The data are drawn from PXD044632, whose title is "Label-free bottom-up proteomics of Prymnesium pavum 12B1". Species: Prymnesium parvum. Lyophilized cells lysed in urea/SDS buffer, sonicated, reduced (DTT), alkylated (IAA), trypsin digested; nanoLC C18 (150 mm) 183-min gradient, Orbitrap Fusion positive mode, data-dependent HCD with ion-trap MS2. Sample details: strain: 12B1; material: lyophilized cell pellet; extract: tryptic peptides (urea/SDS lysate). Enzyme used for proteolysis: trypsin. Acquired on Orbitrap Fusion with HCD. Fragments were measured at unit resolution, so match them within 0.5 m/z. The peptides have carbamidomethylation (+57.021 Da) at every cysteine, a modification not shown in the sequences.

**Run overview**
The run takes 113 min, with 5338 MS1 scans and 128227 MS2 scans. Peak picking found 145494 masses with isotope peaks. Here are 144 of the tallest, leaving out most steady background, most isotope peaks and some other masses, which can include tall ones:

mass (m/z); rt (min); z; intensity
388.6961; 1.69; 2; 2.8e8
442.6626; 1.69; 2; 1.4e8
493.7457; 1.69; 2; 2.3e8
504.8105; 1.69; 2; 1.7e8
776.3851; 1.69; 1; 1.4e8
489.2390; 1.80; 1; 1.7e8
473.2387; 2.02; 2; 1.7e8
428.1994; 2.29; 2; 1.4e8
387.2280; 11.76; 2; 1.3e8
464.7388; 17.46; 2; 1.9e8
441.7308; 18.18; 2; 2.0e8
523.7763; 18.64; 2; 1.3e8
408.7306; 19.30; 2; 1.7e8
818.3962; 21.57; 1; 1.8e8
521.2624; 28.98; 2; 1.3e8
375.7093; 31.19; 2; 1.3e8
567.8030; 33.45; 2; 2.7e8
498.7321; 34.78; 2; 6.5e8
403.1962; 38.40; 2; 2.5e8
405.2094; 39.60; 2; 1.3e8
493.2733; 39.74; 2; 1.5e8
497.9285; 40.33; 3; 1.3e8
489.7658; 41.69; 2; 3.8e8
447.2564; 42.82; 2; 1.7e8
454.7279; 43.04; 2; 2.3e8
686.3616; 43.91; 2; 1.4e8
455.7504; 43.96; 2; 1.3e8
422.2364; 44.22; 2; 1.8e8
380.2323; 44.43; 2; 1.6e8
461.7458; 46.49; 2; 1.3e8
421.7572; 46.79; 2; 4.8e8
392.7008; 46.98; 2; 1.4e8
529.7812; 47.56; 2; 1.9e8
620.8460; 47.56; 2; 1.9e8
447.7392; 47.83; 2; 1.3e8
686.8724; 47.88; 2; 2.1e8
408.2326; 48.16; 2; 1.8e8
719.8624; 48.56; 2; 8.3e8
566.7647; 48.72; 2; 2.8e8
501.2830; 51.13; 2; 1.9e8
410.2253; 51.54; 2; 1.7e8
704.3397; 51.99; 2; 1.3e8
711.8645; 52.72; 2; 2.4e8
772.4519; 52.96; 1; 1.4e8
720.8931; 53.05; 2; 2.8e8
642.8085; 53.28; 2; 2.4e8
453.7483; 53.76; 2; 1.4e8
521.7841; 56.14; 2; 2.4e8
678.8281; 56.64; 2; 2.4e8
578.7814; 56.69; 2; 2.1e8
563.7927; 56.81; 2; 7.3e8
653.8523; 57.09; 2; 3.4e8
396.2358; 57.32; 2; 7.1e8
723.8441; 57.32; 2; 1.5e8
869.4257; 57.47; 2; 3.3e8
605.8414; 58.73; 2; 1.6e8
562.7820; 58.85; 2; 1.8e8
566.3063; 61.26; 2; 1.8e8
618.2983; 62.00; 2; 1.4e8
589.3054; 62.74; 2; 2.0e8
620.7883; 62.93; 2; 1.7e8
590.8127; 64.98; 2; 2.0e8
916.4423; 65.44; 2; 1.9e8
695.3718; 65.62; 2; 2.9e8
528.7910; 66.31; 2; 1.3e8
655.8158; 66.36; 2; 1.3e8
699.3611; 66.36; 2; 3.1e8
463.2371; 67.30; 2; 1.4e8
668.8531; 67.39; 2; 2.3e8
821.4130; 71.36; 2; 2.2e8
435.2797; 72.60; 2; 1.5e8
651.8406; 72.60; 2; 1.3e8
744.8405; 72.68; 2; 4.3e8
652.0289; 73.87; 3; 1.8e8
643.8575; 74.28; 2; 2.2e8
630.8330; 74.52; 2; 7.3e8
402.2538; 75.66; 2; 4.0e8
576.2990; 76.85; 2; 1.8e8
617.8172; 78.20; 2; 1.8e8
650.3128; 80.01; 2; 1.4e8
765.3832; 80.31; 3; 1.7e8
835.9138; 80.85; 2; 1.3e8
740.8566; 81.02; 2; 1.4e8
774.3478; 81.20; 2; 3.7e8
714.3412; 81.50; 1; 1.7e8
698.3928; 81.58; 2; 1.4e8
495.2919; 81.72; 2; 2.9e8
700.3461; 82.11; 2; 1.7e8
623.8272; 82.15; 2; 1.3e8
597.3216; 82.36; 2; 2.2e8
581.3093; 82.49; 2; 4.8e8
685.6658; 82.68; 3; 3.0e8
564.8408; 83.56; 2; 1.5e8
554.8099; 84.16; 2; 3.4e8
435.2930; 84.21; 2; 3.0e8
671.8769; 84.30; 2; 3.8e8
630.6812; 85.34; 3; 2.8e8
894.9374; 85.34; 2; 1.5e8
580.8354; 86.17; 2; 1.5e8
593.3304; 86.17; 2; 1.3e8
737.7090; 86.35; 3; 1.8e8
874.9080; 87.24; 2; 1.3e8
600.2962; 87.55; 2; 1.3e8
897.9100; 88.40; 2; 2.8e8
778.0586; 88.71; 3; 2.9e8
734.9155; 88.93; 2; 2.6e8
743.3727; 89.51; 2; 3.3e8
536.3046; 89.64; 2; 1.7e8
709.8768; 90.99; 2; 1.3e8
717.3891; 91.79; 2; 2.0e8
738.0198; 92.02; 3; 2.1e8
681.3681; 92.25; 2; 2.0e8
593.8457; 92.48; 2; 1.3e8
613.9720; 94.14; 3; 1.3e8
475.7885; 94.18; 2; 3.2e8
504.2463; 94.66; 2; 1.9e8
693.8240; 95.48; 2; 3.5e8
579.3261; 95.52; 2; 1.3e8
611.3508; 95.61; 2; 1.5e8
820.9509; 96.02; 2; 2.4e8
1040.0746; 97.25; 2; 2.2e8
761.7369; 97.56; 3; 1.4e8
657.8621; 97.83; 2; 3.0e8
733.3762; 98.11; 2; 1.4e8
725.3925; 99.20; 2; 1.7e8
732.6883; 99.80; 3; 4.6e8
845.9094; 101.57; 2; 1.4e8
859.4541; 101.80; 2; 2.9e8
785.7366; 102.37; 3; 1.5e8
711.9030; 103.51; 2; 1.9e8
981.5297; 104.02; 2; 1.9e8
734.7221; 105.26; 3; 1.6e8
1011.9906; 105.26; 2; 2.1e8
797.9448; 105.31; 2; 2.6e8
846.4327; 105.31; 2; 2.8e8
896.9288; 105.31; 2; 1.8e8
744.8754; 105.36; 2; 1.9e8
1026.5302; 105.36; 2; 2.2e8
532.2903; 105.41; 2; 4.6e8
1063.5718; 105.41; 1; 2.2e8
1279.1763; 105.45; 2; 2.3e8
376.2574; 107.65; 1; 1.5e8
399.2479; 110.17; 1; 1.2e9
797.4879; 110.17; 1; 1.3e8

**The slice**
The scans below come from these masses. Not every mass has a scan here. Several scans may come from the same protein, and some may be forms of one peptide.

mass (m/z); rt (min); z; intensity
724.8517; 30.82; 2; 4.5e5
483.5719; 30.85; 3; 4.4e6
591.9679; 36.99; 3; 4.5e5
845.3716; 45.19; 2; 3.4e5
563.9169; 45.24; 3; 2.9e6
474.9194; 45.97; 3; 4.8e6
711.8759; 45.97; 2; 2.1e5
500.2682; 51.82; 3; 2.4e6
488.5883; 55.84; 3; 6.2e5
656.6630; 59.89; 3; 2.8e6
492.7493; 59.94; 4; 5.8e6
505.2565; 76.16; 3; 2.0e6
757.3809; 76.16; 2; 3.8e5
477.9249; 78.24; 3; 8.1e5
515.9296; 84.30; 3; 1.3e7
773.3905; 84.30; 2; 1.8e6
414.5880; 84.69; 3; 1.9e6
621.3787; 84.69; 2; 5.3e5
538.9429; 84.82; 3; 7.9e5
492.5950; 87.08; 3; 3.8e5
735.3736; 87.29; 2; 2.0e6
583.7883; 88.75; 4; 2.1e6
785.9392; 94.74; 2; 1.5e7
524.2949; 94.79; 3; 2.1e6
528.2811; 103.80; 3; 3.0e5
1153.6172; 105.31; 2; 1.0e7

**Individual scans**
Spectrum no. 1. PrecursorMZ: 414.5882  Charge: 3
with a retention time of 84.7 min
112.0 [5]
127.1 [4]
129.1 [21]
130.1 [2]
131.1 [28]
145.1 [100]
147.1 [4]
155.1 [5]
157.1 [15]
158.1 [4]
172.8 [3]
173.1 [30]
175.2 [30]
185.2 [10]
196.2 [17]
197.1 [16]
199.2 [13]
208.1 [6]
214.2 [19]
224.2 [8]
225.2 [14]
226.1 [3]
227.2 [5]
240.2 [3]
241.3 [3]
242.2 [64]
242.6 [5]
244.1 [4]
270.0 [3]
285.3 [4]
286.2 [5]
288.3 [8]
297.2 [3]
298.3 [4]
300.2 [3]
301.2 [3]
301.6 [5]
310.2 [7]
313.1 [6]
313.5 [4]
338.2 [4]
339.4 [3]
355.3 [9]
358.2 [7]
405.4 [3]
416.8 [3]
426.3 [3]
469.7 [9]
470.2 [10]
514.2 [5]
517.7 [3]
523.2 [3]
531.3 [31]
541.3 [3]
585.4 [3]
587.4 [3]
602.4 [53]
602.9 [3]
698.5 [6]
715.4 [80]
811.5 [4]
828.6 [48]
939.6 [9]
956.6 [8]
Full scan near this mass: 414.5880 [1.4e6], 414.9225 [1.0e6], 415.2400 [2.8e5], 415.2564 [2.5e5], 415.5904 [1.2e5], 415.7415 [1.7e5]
Peak labels: 145.1 is a2, 155.1 is b2-H2O, 157.1 is y1-H2O, 173.1 is b2, 175.2 is y1, 286.2 is b3, 288.3 is y2, 358.2 is y6++, 469.7 is y8-H2O++ or b9-NH3++, 531.3 is y4, 602.4 is y5, 715.4 is y6, 811.5 is y7-NH3, 828.6 is y7, 939.6 is y8-NH3, 956.6 is y8
Hits:
1) TALQILADKLR, probability 0.99
Protein: NADH dehydrogenase subunit 11 (AB1Y20_017134, A0AB34ICG3)

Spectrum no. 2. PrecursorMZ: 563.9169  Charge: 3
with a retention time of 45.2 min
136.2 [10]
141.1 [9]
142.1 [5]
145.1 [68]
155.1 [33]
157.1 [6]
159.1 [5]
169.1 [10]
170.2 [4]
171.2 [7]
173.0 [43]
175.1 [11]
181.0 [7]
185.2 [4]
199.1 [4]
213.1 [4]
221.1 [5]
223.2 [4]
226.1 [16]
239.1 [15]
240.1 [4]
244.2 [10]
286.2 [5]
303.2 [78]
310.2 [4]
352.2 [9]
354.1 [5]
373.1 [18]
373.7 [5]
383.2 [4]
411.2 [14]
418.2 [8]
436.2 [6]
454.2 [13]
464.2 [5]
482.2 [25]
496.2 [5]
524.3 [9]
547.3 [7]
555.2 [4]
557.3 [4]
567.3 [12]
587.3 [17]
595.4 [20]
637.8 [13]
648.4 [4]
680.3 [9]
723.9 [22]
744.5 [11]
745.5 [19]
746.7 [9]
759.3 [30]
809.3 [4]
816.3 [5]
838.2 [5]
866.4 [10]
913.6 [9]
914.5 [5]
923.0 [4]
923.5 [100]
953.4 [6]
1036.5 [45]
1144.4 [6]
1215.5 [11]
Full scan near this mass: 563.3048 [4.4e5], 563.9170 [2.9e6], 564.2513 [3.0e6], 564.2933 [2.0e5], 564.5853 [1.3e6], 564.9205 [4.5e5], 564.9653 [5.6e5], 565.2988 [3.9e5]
Peak labels: 145.1 is a2, 155.1 is b2-H2O, 157.1 is y1-H2O, 173.0 is b2, 175.1 is y1, 226.1 is b3-H2O, 244.2 is b3, 286.2 is y2-NH3, 303.2 is y2, 418.2 is y3, 547.3 is y4-H2O, 587.3 is y10++, 637.8 is y11++, 680.3 is y5, 723.9 is y13++, 759.3 is y14++, 809.3 is y6, 866.4 is y7, 923.5 is y8, 1036.5 is y9
Hits:
1) ATAGDTHLGGEDFDQR, probability 0.99
Protein: Uncharacterized protein (AB1Y20_001834, A0AB34K8Y4)

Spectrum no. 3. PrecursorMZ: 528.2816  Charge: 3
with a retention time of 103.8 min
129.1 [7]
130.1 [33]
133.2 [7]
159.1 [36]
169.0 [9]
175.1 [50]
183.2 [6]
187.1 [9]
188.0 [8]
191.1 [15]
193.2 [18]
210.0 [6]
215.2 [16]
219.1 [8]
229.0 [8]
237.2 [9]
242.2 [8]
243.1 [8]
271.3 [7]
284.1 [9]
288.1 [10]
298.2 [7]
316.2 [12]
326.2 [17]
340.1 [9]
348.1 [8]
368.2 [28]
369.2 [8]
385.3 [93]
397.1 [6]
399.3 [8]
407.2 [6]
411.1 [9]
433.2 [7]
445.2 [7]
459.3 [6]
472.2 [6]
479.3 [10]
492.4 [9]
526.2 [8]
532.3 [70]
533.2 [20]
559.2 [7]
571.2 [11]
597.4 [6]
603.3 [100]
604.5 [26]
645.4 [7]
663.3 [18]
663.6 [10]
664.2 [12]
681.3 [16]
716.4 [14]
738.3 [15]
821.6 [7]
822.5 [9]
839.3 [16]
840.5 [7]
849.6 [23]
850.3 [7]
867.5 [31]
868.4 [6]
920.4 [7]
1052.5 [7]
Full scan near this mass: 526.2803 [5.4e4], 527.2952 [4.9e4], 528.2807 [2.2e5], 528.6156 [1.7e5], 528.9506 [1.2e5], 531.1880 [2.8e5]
Peak labels: 159.1 is imm(W), 175.1 is y1, 193.2 is y3++, 215.2 is a2, 243.1 is b2, 284.1 is b5++, 288.1 is y2, 368.2 is y3-NH3, 369.2 is y3-NH3 isotope, 385.3 is y3, 479.3 is b4, 526.2 is b9++, 532.3 is y4, 533.2 is y4 isotope, 603.3 is y5, 604.5 is y5 isotope, 663.3 is b6-H2O, 681.3 is b6, 716.4 is y6, 867.5 is b7, 868.4 is b7 isotope
Hits:
1) ELVHSDWLAFPLR, probability 0.99
Protein: RmlD-like substrate binding domain-containing protein (AB1Y20_014353, A0AB34IG50)

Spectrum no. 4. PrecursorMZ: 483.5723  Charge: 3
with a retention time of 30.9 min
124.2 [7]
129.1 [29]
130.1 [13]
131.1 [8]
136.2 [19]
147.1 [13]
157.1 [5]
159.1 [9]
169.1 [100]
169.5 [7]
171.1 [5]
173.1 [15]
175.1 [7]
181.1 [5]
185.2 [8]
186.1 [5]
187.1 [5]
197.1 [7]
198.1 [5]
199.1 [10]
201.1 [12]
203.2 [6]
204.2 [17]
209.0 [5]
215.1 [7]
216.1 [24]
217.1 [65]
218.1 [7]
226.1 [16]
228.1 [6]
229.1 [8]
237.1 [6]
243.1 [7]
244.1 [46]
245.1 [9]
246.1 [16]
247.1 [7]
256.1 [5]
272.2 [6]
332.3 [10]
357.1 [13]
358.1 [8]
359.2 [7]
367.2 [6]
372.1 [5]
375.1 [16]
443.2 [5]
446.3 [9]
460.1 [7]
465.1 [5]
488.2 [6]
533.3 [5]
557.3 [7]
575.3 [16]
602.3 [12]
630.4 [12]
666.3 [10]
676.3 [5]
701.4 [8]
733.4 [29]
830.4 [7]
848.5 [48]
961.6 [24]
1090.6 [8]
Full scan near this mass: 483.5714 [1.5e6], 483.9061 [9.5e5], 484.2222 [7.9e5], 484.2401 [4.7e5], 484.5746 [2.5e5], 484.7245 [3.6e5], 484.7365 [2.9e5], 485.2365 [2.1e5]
Peak labels: 129.1 is y1-H2O, 147.1 is y1, 187.1 is y2-NH3, 204.2 is y2, 217.1 is a2, 226.1 is y6+++, 332.3 is y3, 367.2 is y7++, 446.3 is y4, 488.2 is b4, 557.3 is y5-H2O, 575.3 is y5, 676.3 is y6, 733.4 is y7, 830.4 is y8-H2O, 848.5 is y8, 961.6 is y9, 1090.6 is y10
Hits:
1) LMNEIDGTENKGK, probability 0.99
Protein: phosphopyruvate hydratase (AB1Y20_018070, A0AB34JN10)

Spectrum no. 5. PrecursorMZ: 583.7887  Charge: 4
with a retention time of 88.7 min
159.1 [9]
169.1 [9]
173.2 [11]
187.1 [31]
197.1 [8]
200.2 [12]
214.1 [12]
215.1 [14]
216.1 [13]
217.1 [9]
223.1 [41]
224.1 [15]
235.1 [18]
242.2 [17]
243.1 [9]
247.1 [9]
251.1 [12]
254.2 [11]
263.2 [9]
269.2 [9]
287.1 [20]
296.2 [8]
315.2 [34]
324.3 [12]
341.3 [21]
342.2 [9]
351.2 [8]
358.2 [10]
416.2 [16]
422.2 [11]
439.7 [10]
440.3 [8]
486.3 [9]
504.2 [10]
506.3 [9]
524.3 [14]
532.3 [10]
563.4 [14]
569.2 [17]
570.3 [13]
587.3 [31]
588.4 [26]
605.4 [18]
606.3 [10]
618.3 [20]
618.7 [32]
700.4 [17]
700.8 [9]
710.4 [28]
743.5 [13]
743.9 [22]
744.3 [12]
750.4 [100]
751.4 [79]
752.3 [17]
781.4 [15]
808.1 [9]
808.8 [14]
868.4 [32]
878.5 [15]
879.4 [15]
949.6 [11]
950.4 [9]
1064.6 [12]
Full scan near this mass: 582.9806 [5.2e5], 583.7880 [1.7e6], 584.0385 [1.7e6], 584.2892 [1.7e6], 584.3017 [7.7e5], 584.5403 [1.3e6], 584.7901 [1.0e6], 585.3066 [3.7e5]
Peak labels: none
Hits: no reliable match

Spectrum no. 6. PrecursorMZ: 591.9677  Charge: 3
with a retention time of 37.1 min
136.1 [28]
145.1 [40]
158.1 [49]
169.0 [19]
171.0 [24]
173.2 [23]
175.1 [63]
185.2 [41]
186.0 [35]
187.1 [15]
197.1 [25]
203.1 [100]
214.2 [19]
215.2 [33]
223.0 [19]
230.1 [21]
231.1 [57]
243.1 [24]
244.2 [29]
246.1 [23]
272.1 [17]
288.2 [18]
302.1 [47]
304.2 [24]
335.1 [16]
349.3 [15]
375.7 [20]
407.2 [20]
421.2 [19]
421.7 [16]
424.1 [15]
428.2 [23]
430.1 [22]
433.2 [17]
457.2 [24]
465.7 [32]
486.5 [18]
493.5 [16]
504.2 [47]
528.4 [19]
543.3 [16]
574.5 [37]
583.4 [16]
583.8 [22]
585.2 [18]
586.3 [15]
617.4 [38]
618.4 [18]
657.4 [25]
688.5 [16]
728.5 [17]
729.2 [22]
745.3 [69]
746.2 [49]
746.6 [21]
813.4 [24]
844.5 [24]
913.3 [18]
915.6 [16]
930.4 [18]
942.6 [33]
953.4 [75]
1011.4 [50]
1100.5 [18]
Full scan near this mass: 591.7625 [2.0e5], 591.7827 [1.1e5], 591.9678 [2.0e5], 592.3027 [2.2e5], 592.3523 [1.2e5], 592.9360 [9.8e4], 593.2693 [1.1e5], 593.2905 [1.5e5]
Peak labels: 158.1 is y1-NH3, 175.1 is y1, 230.1 is b2, 302.1 is b5++, 304.2 is y2, 421.2 is b8-H2O++, 430.1 is b8++, 433.2 is y3, 465.7 is b9++, 504.2 is y4 or b4, 617.4 is y5, 618.4 is y5 isotope, 745.3 is y6, 844.5 is y7, 915.6 is y8, 930.4 is b9, 1100.5 is y10
Hits:
1) QTHHVAGQAVQLAEER, probability 0.99
Protein: Arginosuccinase (AB1Y20_010245, A0AB34K6M7)

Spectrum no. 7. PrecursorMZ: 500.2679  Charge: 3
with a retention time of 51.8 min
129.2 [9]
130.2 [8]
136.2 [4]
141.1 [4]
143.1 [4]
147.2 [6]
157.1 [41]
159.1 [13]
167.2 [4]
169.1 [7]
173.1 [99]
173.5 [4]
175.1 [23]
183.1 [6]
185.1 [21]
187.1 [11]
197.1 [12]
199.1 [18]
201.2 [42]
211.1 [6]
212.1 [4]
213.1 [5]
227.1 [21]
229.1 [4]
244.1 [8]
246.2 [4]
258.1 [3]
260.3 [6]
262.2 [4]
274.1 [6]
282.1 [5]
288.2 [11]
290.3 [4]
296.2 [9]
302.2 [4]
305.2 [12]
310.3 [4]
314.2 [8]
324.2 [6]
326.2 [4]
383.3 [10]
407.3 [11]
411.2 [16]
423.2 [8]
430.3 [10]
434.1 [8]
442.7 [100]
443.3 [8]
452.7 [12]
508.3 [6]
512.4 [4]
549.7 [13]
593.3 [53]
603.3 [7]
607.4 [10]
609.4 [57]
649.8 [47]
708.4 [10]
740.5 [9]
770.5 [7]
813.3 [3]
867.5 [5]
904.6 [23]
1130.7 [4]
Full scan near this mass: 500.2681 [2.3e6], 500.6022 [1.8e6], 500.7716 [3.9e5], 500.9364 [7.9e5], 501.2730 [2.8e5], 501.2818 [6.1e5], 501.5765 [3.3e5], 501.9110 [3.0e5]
Peak labels: 157.1 is y1-H2O or a2, 167.2 is b2-H2O, 175.1 is y1, 185.1 is b2, 229.1 is y2-NH3, 246.2 is y2, 282.1 is b3, 305.2 is y5++, 383.3 is y3, 452.7 is y8++, 508.3 is y9-H2O++, 512.4 is y4, 609.4 is y5, 708.4 is y6, 904.6 is y8, 1130.7 is y10
Hits:
1) ALPSPEPVVPEHAR, probability 0.99
Protein: Cas1p 10 TM acyl transferase domain-containing protein (AB1Y20_007953, A0AB34IWE4)

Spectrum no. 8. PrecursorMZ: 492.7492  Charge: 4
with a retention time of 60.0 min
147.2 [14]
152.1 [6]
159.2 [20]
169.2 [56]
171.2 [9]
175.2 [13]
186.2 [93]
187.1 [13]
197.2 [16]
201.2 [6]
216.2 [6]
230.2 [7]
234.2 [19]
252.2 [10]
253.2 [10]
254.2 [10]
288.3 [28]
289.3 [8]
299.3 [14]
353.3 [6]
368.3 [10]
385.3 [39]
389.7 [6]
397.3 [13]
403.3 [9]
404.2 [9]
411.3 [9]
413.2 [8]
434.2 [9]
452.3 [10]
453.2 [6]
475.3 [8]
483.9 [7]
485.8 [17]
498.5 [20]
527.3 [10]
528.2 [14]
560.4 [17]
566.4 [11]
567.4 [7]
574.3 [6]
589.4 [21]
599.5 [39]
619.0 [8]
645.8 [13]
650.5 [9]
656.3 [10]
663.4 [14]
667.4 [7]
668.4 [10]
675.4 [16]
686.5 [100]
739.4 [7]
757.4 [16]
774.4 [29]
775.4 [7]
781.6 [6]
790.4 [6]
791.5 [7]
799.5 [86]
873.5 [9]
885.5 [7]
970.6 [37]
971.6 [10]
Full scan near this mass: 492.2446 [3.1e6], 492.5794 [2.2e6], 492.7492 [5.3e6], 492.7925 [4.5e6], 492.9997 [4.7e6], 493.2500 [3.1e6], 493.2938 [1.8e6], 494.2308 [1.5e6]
Peak labels: 147.2 is y1, 171.2 is b2, 216.2 is y2-H2O, 234.2 is y2, 385.3 is b7++, 397.3 is y3, 485.8 is y8++, 560.4 is y4, 675.4 is y5, 757.4 is y6-NH3, 774.4 is y6, 775.4 is y6 isotope, 781.6 is y13-H2O++, 790.4 is y13++, 873.5 is y7, 970.6 is y8, 971.6 is y8 isotope
Hits:
1) LGAFHDQTKPVVDYYSK, probability 0.99
Protein: Adenylate kinase active site lid domain-containing protein (AB1Y20_012175, A0AB34IQF8)

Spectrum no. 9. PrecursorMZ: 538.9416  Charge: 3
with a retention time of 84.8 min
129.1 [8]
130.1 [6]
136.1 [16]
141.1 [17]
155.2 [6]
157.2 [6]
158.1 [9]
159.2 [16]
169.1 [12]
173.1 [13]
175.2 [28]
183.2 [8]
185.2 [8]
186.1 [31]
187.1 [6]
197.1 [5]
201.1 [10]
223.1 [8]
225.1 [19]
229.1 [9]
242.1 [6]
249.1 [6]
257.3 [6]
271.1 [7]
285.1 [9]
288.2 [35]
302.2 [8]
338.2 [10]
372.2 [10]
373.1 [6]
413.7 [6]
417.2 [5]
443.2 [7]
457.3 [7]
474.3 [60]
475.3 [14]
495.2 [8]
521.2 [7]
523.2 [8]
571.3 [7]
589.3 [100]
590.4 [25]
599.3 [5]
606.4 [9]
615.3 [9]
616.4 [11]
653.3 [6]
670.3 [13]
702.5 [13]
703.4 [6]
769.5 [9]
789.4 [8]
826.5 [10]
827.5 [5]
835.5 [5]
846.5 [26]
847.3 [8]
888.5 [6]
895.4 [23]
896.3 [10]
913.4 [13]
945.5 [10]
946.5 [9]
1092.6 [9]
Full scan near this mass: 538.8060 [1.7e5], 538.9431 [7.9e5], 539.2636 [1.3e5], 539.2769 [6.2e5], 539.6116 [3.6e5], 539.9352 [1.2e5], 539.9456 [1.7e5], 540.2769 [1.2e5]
Peak labels: 157.2 is y1-H2O, 158.1 is a2 or y1-NH3, 169.1 is b2-NH3, 175.2 is y1, 186.1 is b2, 288.2 is y2, 413.7 is b8++, 417.2 is y3, 474.3 is y4, 475.3 is y4 isotope, 523.2 is b5, 589.3 is y5, 590.4 is y5 isotope, 606.4 is y11-H2O++, 615.3 is y11++, 653.3 is b6-NH3, 670.3 is b6, 702.5 is y6, 703.4 is y6 isotope, 769.5 is b7, 789.4 is y7, 826.5 is b8, 827.5 is b8 isotope, 846.5 is y8, 847.3 is y8 isotope, 913.4 is b9, 945.5 is y9, 1092.6 is y10
Hits:
1) ANLSHFVGSIDGELR, probability 0.99
Protein: Protein kinase domain-containing protein (AB1Y20_005560, A0AB34J4I5)

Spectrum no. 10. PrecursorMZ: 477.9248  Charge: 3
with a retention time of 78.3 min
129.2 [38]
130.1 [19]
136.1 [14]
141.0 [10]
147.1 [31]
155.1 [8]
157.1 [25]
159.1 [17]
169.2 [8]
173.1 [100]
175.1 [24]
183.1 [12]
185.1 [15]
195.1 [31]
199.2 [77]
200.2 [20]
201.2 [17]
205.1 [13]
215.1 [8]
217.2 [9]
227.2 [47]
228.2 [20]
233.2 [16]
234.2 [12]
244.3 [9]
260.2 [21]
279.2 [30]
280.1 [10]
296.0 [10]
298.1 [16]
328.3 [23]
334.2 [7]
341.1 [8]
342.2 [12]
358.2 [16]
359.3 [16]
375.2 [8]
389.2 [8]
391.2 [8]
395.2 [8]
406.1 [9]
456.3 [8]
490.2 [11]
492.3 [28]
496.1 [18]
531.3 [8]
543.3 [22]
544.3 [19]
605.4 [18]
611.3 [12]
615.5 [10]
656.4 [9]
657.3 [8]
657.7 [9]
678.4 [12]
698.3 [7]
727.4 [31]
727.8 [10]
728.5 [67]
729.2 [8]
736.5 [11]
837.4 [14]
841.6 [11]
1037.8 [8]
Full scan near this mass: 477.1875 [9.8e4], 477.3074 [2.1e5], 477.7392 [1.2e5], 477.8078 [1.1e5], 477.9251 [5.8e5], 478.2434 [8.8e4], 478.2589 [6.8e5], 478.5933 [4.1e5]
Peak labels: 129.2 is y1-H2O, 147.1 is y1, 173.1 is a2, 183.1 is b2-H2O, 260.2 is y2, 298.1 is b6++, 391.2 is y3, 395.2 is b4, 492.3 is y4, 605.4 is y5, 736.5 is y6, 837.4 is y7
Hits:
1) TVGHTVTMLTMLK, probability 0.99
Protein: Arginosuccinase (AB1Y20_010245, A0AB34K6M7)

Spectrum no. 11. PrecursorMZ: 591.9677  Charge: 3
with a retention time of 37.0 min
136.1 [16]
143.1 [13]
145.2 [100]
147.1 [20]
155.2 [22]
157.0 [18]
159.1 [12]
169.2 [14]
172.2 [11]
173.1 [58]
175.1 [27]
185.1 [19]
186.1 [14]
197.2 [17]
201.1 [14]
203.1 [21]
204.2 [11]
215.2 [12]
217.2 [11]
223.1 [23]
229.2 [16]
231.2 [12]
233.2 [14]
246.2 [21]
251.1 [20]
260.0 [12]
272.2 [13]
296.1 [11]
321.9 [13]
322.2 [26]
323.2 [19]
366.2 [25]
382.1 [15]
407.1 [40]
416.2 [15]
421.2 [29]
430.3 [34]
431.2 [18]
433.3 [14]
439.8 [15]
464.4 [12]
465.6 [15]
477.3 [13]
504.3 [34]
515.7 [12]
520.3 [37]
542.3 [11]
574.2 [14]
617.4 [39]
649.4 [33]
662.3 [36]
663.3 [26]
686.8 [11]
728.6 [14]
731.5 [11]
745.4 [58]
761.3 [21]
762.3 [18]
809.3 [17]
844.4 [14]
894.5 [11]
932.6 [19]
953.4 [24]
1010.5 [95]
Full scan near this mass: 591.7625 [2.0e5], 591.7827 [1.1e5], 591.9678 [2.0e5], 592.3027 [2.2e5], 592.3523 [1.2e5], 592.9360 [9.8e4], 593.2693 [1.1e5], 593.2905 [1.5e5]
The same precursor as scan 6 and at about the same time. The peaks in common include that scan's b8++, y1, y3, y5, y6 and y7.
Peak labels: 175.1 is y1, 217.2 is y3++, 366.2 is b7++, 416.2 is y3-NH3, 430.3 is b8++, 433.3 is y3, 504.3 is y4 or b4, 515.7 is y14+++ or b10++, 617.4 is y5, 662.3 is b13-H2O++, 745.4 is y6, 844.4 is y7
Hits:
1) QTHHVAGQAVQLAEER, probability 0.99
Protein: Arginosuccinase (AB1Y20_010245, A0AB34K6M7)

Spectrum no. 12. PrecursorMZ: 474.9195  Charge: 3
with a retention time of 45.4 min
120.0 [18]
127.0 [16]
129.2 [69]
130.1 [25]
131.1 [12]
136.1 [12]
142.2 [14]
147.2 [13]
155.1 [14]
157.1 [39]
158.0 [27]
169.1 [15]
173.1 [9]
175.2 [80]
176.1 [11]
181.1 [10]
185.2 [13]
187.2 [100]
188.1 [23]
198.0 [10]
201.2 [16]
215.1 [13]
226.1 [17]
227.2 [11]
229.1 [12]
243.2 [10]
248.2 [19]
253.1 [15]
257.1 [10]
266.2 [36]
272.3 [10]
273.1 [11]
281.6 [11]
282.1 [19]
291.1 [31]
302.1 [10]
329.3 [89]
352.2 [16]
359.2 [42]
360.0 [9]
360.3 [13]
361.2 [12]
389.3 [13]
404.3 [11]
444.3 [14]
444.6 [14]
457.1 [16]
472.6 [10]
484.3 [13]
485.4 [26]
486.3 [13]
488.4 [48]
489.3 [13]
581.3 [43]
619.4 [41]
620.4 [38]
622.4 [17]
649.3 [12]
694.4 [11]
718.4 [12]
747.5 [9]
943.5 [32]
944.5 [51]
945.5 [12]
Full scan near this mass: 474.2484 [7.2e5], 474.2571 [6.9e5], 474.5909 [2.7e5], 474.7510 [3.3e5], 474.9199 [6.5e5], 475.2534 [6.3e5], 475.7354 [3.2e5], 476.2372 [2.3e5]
Peak labels: 157.1 is y1-H2O, 175.2 is y1, 187.2 is a2, 215.1 is b2, 352.2 is b3, 359.2 is y3, 472.6 is y8++, 488.4 is y4, 489.3 is y4 isotope, 619.4 is y5, 718.4 is y6, 943.5 is y8
Hits:
1) DVHKPQVMEALR, probability 0.99
Protein: Ribosomal protein L10e/L16 domain-containing protein (AB1Y20_003909, A0AB34J8C3)

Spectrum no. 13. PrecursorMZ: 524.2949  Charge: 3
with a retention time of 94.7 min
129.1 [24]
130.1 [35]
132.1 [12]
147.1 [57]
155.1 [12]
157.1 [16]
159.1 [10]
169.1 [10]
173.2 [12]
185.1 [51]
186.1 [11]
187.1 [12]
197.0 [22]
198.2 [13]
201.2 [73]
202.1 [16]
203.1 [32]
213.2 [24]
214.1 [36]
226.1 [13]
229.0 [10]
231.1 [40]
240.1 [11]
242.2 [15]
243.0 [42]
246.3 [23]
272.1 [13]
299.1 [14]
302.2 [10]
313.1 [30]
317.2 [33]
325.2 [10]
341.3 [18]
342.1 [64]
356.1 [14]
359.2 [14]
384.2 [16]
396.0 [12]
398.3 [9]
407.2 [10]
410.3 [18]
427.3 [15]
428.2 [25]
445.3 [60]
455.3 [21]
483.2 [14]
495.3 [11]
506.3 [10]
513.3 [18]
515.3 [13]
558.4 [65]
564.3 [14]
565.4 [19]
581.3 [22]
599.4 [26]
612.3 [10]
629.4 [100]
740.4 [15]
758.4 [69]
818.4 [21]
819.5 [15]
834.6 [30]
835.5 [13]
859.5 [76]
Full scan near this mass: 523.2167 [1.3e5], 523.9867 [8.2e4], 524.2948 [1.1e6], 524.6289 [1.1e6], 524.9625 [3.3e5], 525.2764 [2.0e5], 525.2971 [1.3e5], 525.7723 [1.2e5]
Peak labels: 129.1 is y1-H2O, 130.1 is y1-NH3, 147.1 is y1, 159.1 is y3++, 214.1 is b2, 246.3 is y2, 317.2 is y3, 325.2 is b3-NH3, 342.1 is b3, 398.3 is b8-H2O++, 407.2 is b8++, 427.3 is y4-H2O or a4, 445.3 is y4, 455.3 is b4, 558.4 is y5, 581.3 is b6-H2O, 599.4 is b6, 629.4 is y6, 758.4 is y7, 859.5 is y8
Hits:
1) VNQIGSITEAIQAVK, probability 0.99
Protein: phosphopyruvate hydratase (AB1Y20_018070, A0AB34JN10)

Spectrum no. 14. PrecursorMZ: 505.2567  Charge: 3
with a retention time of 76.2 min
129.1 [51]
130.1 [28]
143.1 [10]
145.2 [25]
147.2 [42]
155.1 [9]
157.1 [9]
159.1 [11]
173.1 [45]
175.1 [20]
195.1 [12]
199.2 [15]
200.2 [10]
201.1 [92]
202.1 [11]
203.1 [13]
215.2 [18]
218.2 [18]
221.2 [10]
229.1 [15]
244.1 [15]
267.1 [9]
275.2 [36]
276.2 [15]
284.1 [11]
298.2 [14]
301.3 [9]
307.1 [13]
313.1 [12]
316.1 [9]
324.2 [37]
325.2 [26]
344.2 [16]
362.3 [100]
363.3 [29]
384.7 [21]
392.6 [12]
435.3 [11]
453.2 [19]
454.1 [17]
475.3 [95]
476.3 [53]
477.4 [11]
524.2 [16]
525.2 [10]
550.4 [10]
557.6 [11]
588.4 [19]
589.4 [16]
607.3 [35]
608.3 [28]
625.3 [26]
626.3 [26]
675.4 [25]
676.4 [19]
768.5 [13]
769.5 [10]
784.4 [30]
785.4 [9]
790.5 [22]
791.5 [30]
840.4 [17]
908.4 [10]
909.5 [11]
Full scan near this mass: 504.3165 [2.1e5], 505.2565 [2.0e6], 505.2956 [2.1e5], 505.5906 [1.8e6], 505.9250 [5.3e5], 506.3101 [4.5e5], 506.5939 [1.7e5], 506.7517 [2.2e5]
Peak labels: 129.1 is y1-H2O, 147.2 is y1, 159.1 is imm(W), 218.2 is y2, 275.2 is y3, 313.1 is b5++, 324.2 is b2, 344.2 is y4-H2O, 362.3 is y4, 363.3 is y4 isotope, 453.2 is b3, 475.3 is y5, 524.2 is b4, 588.4 is y6, 607.3 is b5-H2O, 625.3 is b5, 675.4 is y7, 790.5 is y8, 908.4 is b8-H2O
Hits:
1) WHEATVDSLISGAK, probability 0.99
Protein: 6,7-dimethyl-8-ribityllumazine synthase (AB1Y20_005111, A0AB34J4E5)

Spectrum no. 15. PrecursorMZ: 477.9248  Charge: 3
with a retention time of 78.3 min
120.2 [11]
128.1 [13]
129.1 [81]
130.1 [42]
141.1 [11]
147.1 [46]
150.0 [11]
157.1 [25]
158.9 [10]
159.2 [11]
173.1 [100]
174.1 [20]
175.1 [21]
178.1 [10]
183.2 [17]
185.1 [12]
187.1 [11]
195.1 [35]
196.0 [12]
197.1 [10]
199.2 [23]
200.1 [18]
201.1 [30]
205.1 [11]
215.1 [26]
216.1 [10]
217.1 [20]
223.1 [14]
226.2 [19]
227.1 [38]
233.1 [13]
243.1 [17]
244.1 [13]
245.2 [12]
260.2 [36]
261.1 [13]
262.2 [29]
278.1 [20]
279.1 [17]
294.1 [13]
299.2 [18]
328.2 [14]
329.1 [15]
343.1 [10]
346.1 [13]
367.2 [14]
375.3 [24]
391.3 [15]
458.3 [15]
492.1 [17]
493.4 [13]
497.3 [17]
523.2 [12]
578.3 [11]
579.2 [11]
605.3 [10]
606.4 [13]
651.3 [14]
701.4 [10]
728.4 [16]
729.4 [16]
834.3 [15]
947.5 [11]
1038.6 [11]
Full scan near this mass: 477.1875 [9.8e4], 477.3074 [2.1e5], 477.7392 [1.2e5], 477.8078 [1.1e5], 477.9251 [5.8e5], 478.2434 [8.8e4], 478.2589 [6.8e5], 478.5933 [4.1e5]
The same precursor as scan 10 and at about the same time. The peaks in common include that scan's y1, y2, y3, y4 and y5.
Peak labels: 129.1 is y1-H2O, 147.1 is y1, 173.1 is a2, 201.1 is b2, 243.1 is y2-NH3, 260.2 is y2, 391.3 is y3, 492.1 is y4, 605.3 is y5
Hits:
1) TVGHTVTMLTMLK, probability 0.95
Protein: Arginosuccinase (AB1Y20_010245, A0AB34K6M7)

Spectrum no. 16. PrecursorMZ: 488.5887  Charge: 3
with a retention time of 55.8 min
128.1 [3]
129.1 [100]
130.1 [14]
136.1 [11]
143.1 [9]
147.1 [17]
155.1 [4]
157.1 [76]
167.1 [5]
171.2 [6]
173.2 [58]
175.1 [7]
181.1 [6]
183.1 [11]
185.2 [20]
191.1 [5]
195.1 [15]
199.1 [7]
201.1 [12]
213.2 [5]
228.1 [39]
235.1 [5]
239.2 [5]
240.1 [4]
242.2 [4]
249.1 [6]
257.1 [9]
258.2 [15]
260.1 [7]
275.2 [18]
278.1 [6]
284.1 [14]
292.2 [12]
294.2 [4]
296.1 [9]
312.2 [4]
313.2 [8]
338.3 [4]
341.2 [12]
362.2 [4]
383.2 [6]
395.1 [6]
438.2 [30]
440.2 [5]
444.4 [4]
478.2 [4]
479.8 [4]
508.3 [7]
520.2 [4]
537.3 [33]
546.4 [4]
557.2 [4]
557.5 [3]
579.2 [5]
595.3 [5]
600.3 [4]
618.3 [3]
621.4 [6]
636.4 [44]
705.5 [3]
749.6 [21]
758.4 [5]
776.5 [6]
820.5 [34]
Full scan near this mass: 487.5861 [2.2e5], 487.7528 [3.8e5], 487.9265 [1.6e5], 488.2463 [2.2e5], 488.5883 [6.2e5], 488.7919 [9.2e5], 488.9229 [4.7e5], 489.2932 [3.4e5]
Against scan 10, this peptide measures about 31.99 Da heavier. Recurring here: that scan's b4, y1 and y2.
Peak labels: 129.1 is y1-H2O, 147.1 is y1, 173.2 is a2, 183.1 is b2-H2O, 201.1 is b2, 258.2 is b3, 260.1 is y2, 395.1 is b4, 508.3 is y4, 595.3 is b6, 621.4 is y5
Hits:
1) TVGHTVTM(ox)LTM(ox)LK, probability 0.99
Protein: Arginosuccinase (AB1Y20_010245, A0AB34K6M7)

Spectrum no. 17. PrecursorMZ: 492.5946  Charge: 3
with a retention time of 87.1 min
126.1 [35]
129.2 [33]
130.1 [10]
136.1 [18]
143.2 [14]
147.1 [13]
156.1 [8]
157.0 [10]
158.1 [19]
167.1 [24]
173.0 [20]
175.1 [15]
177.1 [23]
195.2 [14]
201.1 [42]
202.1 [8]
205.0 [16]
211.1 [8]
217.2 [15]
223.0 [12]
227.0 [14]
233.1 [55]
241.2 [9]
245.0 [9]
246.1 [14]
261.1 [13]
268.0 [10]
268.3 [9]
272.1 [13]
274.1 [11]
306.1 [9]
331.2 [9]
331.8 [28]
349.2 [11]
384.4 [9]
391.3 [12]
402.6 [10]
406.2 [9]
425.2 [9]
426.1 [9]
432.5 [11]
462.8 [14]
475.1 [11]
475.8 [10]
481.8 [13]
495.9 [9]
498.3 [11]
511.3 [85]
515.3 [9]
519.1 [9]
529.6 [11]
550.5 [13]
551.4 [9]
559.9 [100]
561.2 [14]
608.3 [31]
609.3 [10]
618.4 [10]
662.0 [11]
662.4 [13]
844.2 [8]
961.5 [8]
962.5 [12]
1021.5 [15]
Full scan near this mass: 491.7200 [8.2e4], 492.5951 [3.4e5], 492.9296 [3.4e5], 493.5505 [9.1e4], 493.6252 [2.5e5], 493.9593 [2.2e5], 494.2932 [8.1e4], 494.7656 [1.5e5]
Peak labels: 158.1 is y1-NH3, 175.1 is y1, 233.1 is a2, 261.1 is b2, 272.1 is y2, 331.8 is y5++, 406.2 is y10+++, 462.8 is y7++, 498.3 is y4-NH3, 511.3 is y8++, 515.3 is y4, 559.9 is y9++, 608.3 is y10++, 662.4 is y5, 961.5 is b8, 1021.5 is y8
Hits:
1) FIPPPFDFSRPR, probability 0.99
Protein: Small ribosomal subunit protein mS29 (AB1Y20_012110, A0AB34IPZ9)

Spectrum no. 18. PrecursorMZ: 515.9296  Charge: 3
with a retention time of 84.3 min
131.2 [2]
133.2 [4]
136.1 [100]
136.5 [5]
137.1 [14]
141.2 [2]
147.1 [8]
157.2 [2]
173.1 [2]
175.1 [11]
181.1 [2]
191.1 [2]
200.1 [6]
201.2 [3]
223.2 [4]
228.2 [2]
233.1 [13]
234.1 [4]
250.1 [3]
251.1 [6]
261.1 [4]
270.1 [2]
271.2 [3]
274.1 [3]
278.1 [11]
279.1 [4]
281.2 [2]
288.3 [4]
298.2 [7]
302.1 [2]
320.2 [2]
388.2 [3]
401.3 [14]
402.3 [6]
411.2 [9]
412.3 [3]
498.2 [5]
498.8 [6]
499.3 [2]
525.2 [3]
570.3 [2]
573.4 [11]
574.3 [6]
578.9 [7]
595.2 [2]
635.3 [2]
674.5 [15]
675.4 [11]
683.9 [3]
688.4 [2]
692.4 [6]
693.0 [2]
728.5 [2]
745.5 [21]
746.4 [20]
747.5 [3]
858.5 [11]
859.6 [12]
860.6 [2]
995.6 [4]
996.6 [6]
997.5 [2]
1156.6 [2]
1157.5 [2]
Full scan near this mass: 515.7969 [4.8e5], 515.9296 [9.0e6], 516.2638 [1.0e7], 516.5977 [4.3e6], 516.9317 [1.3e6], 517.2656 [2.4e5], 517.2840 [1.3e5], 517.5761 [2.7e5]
Peak labels: 136.1 is imm(Y), 157.2 is y1-H2O, 175.1 is y1, 250.1 is a2, 261.1 is b2-NH3, 271.2 is y2-NH3, 278.1 is b2, 288.3 is y2, 401.3 is y3, 573.4 is y5, 674.5 is y6, 688.4 is b5, 745.5 is y7, 858.5 is y8, 995.6 is y9
Hits:
1) YNLCHLATGDLLR, probability 0.99
Protein: Adenylate kinase active site lid domain-containing protein (AB1Y20_012175, A0AB34IQF8)

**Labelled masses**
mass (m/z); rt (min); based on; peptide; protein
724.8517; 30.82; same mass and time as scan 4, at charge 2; LMNEIDGTENKGK; phosphopyruvate hydratase (A0AB34JN10)
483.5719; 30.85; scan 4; LMNEIDGTENKGK; phosphopyruvate hydratase (A0AB34JN10)
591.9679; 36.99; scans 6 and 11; QTHHVAGQAVQLAEER; Arginosuccinase (A0AB34K6M7)
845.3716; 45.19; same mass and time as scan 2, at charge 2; ATAGDTHLGGEDFDQR; Uncharacterized protein (A0AB34K8Y4)
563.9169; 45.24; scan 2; ATAGDTHLGGEDFDQR; Uncharacterized protein (A0AB34K8Y4)
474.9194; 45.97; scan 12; DVHKPQVMEALR; Ribosomal protein L10e/L16 domain-containing protein (A0AB34J8C3)
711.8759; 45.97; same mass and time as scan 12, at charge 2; DVHKPQVMEALR; Ribosomal protein L10e/L16 domain-containing protein (A0AB34J8C3)
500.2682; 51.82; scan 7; ALPSPEPVVPEHAR; Cas1p 10 TM acyl transferase domain-containing protein (A0AB34IWE4)
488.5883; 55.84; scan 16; TVGHTVTM(ox)LTM(ox)LK; Arginosuccinase (A0AB34K6M7)
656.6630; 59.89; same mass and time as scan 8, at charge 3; LGAFHDQTKPVVDYYSK; Adenylate kinase active site lid domain-containing protein (A0AB34IQF8)
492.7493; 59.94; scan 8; LGAFHDQTKPVVDYYSK; Adenylate kinase active site lid domain-containing protein (A0AB34IQF8)
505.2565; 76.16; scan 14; WHEATVDSLISGAK; 6,7-dimethyl-8-ribityllumazine synthase (A0AB34J4E5)
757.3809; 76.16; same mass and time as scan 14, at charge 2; WHEATVDSLISGAK; 6,7-dimethyl-8-ribityllumazine synthase (A0AB34J4E5)
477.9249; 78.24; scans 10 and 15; TVGHTVTMLTMLK; Arginosuccinase (A0AB34K6M7)
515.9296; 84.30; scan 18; YNLCHLATGDLLR; Adenylate kinase active site lid domain-containing protein (A0AB34IQF8)
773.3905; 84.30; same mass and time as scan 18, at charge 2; YNLCHLATGDLLR; Adenylate kinase active site lid domain-containing protein (A0AB34IQF8)
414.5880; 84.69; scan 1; TALQILADKLR; NADH dehydrogenase subunit 11 (A0AB34ICG3)
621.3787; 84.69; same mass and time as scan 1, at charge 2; TALQILADKLR; NADH dehydrogenase subunit 11 (A0AB34ICG3)
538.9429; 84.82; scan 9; ANLSHFVGSIDGELR; Protein kinase domain-containing protein (A0AB34J4I5)
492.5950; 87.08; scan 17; FIPPPFDFSRPR; Small ribosomal subunit protein mS29 (A0AB34IPZ9)
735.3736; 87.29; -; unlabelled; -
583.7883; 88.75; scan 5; unlabelled; -
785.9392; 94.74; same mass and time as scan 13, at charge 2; VNQIGSITEAIQAVK; phosphopyruvate hydratase (A0AB34JN10)
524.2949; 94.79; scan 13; VNQIGSITEAIQAVK; phosphopyruvate hydratase (A0AB34JN10)
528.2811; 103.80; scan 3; ELVHSDWLAFPLR; RmlD-like substrate binding domain-containing protein (A0AB34IG50)
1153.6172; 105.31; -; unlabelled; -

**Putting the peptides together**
- Scans 4 and 13: 2 peptides of phosphopyruvate hydratase (AB1Y20_018070, A0AB34JN10). These scans cover residues 164-176 and 421-435 of its 512 residues.
- Scans 6, 10, 11, 15 and 16: 2 peptides of Arginosuccinase (AB1Y20_010245, A0AB34K6M7). These scans cover residues 299-311 and 382-397 of its 463 residues.
- Scans 8 and 18: 2 peptides of Adenylate kinase active site lid domain-containing protein (AB1Y20_012175, A0AB34IQF8). These scans cover residues 38-50 and 187-203 of its 229 residues.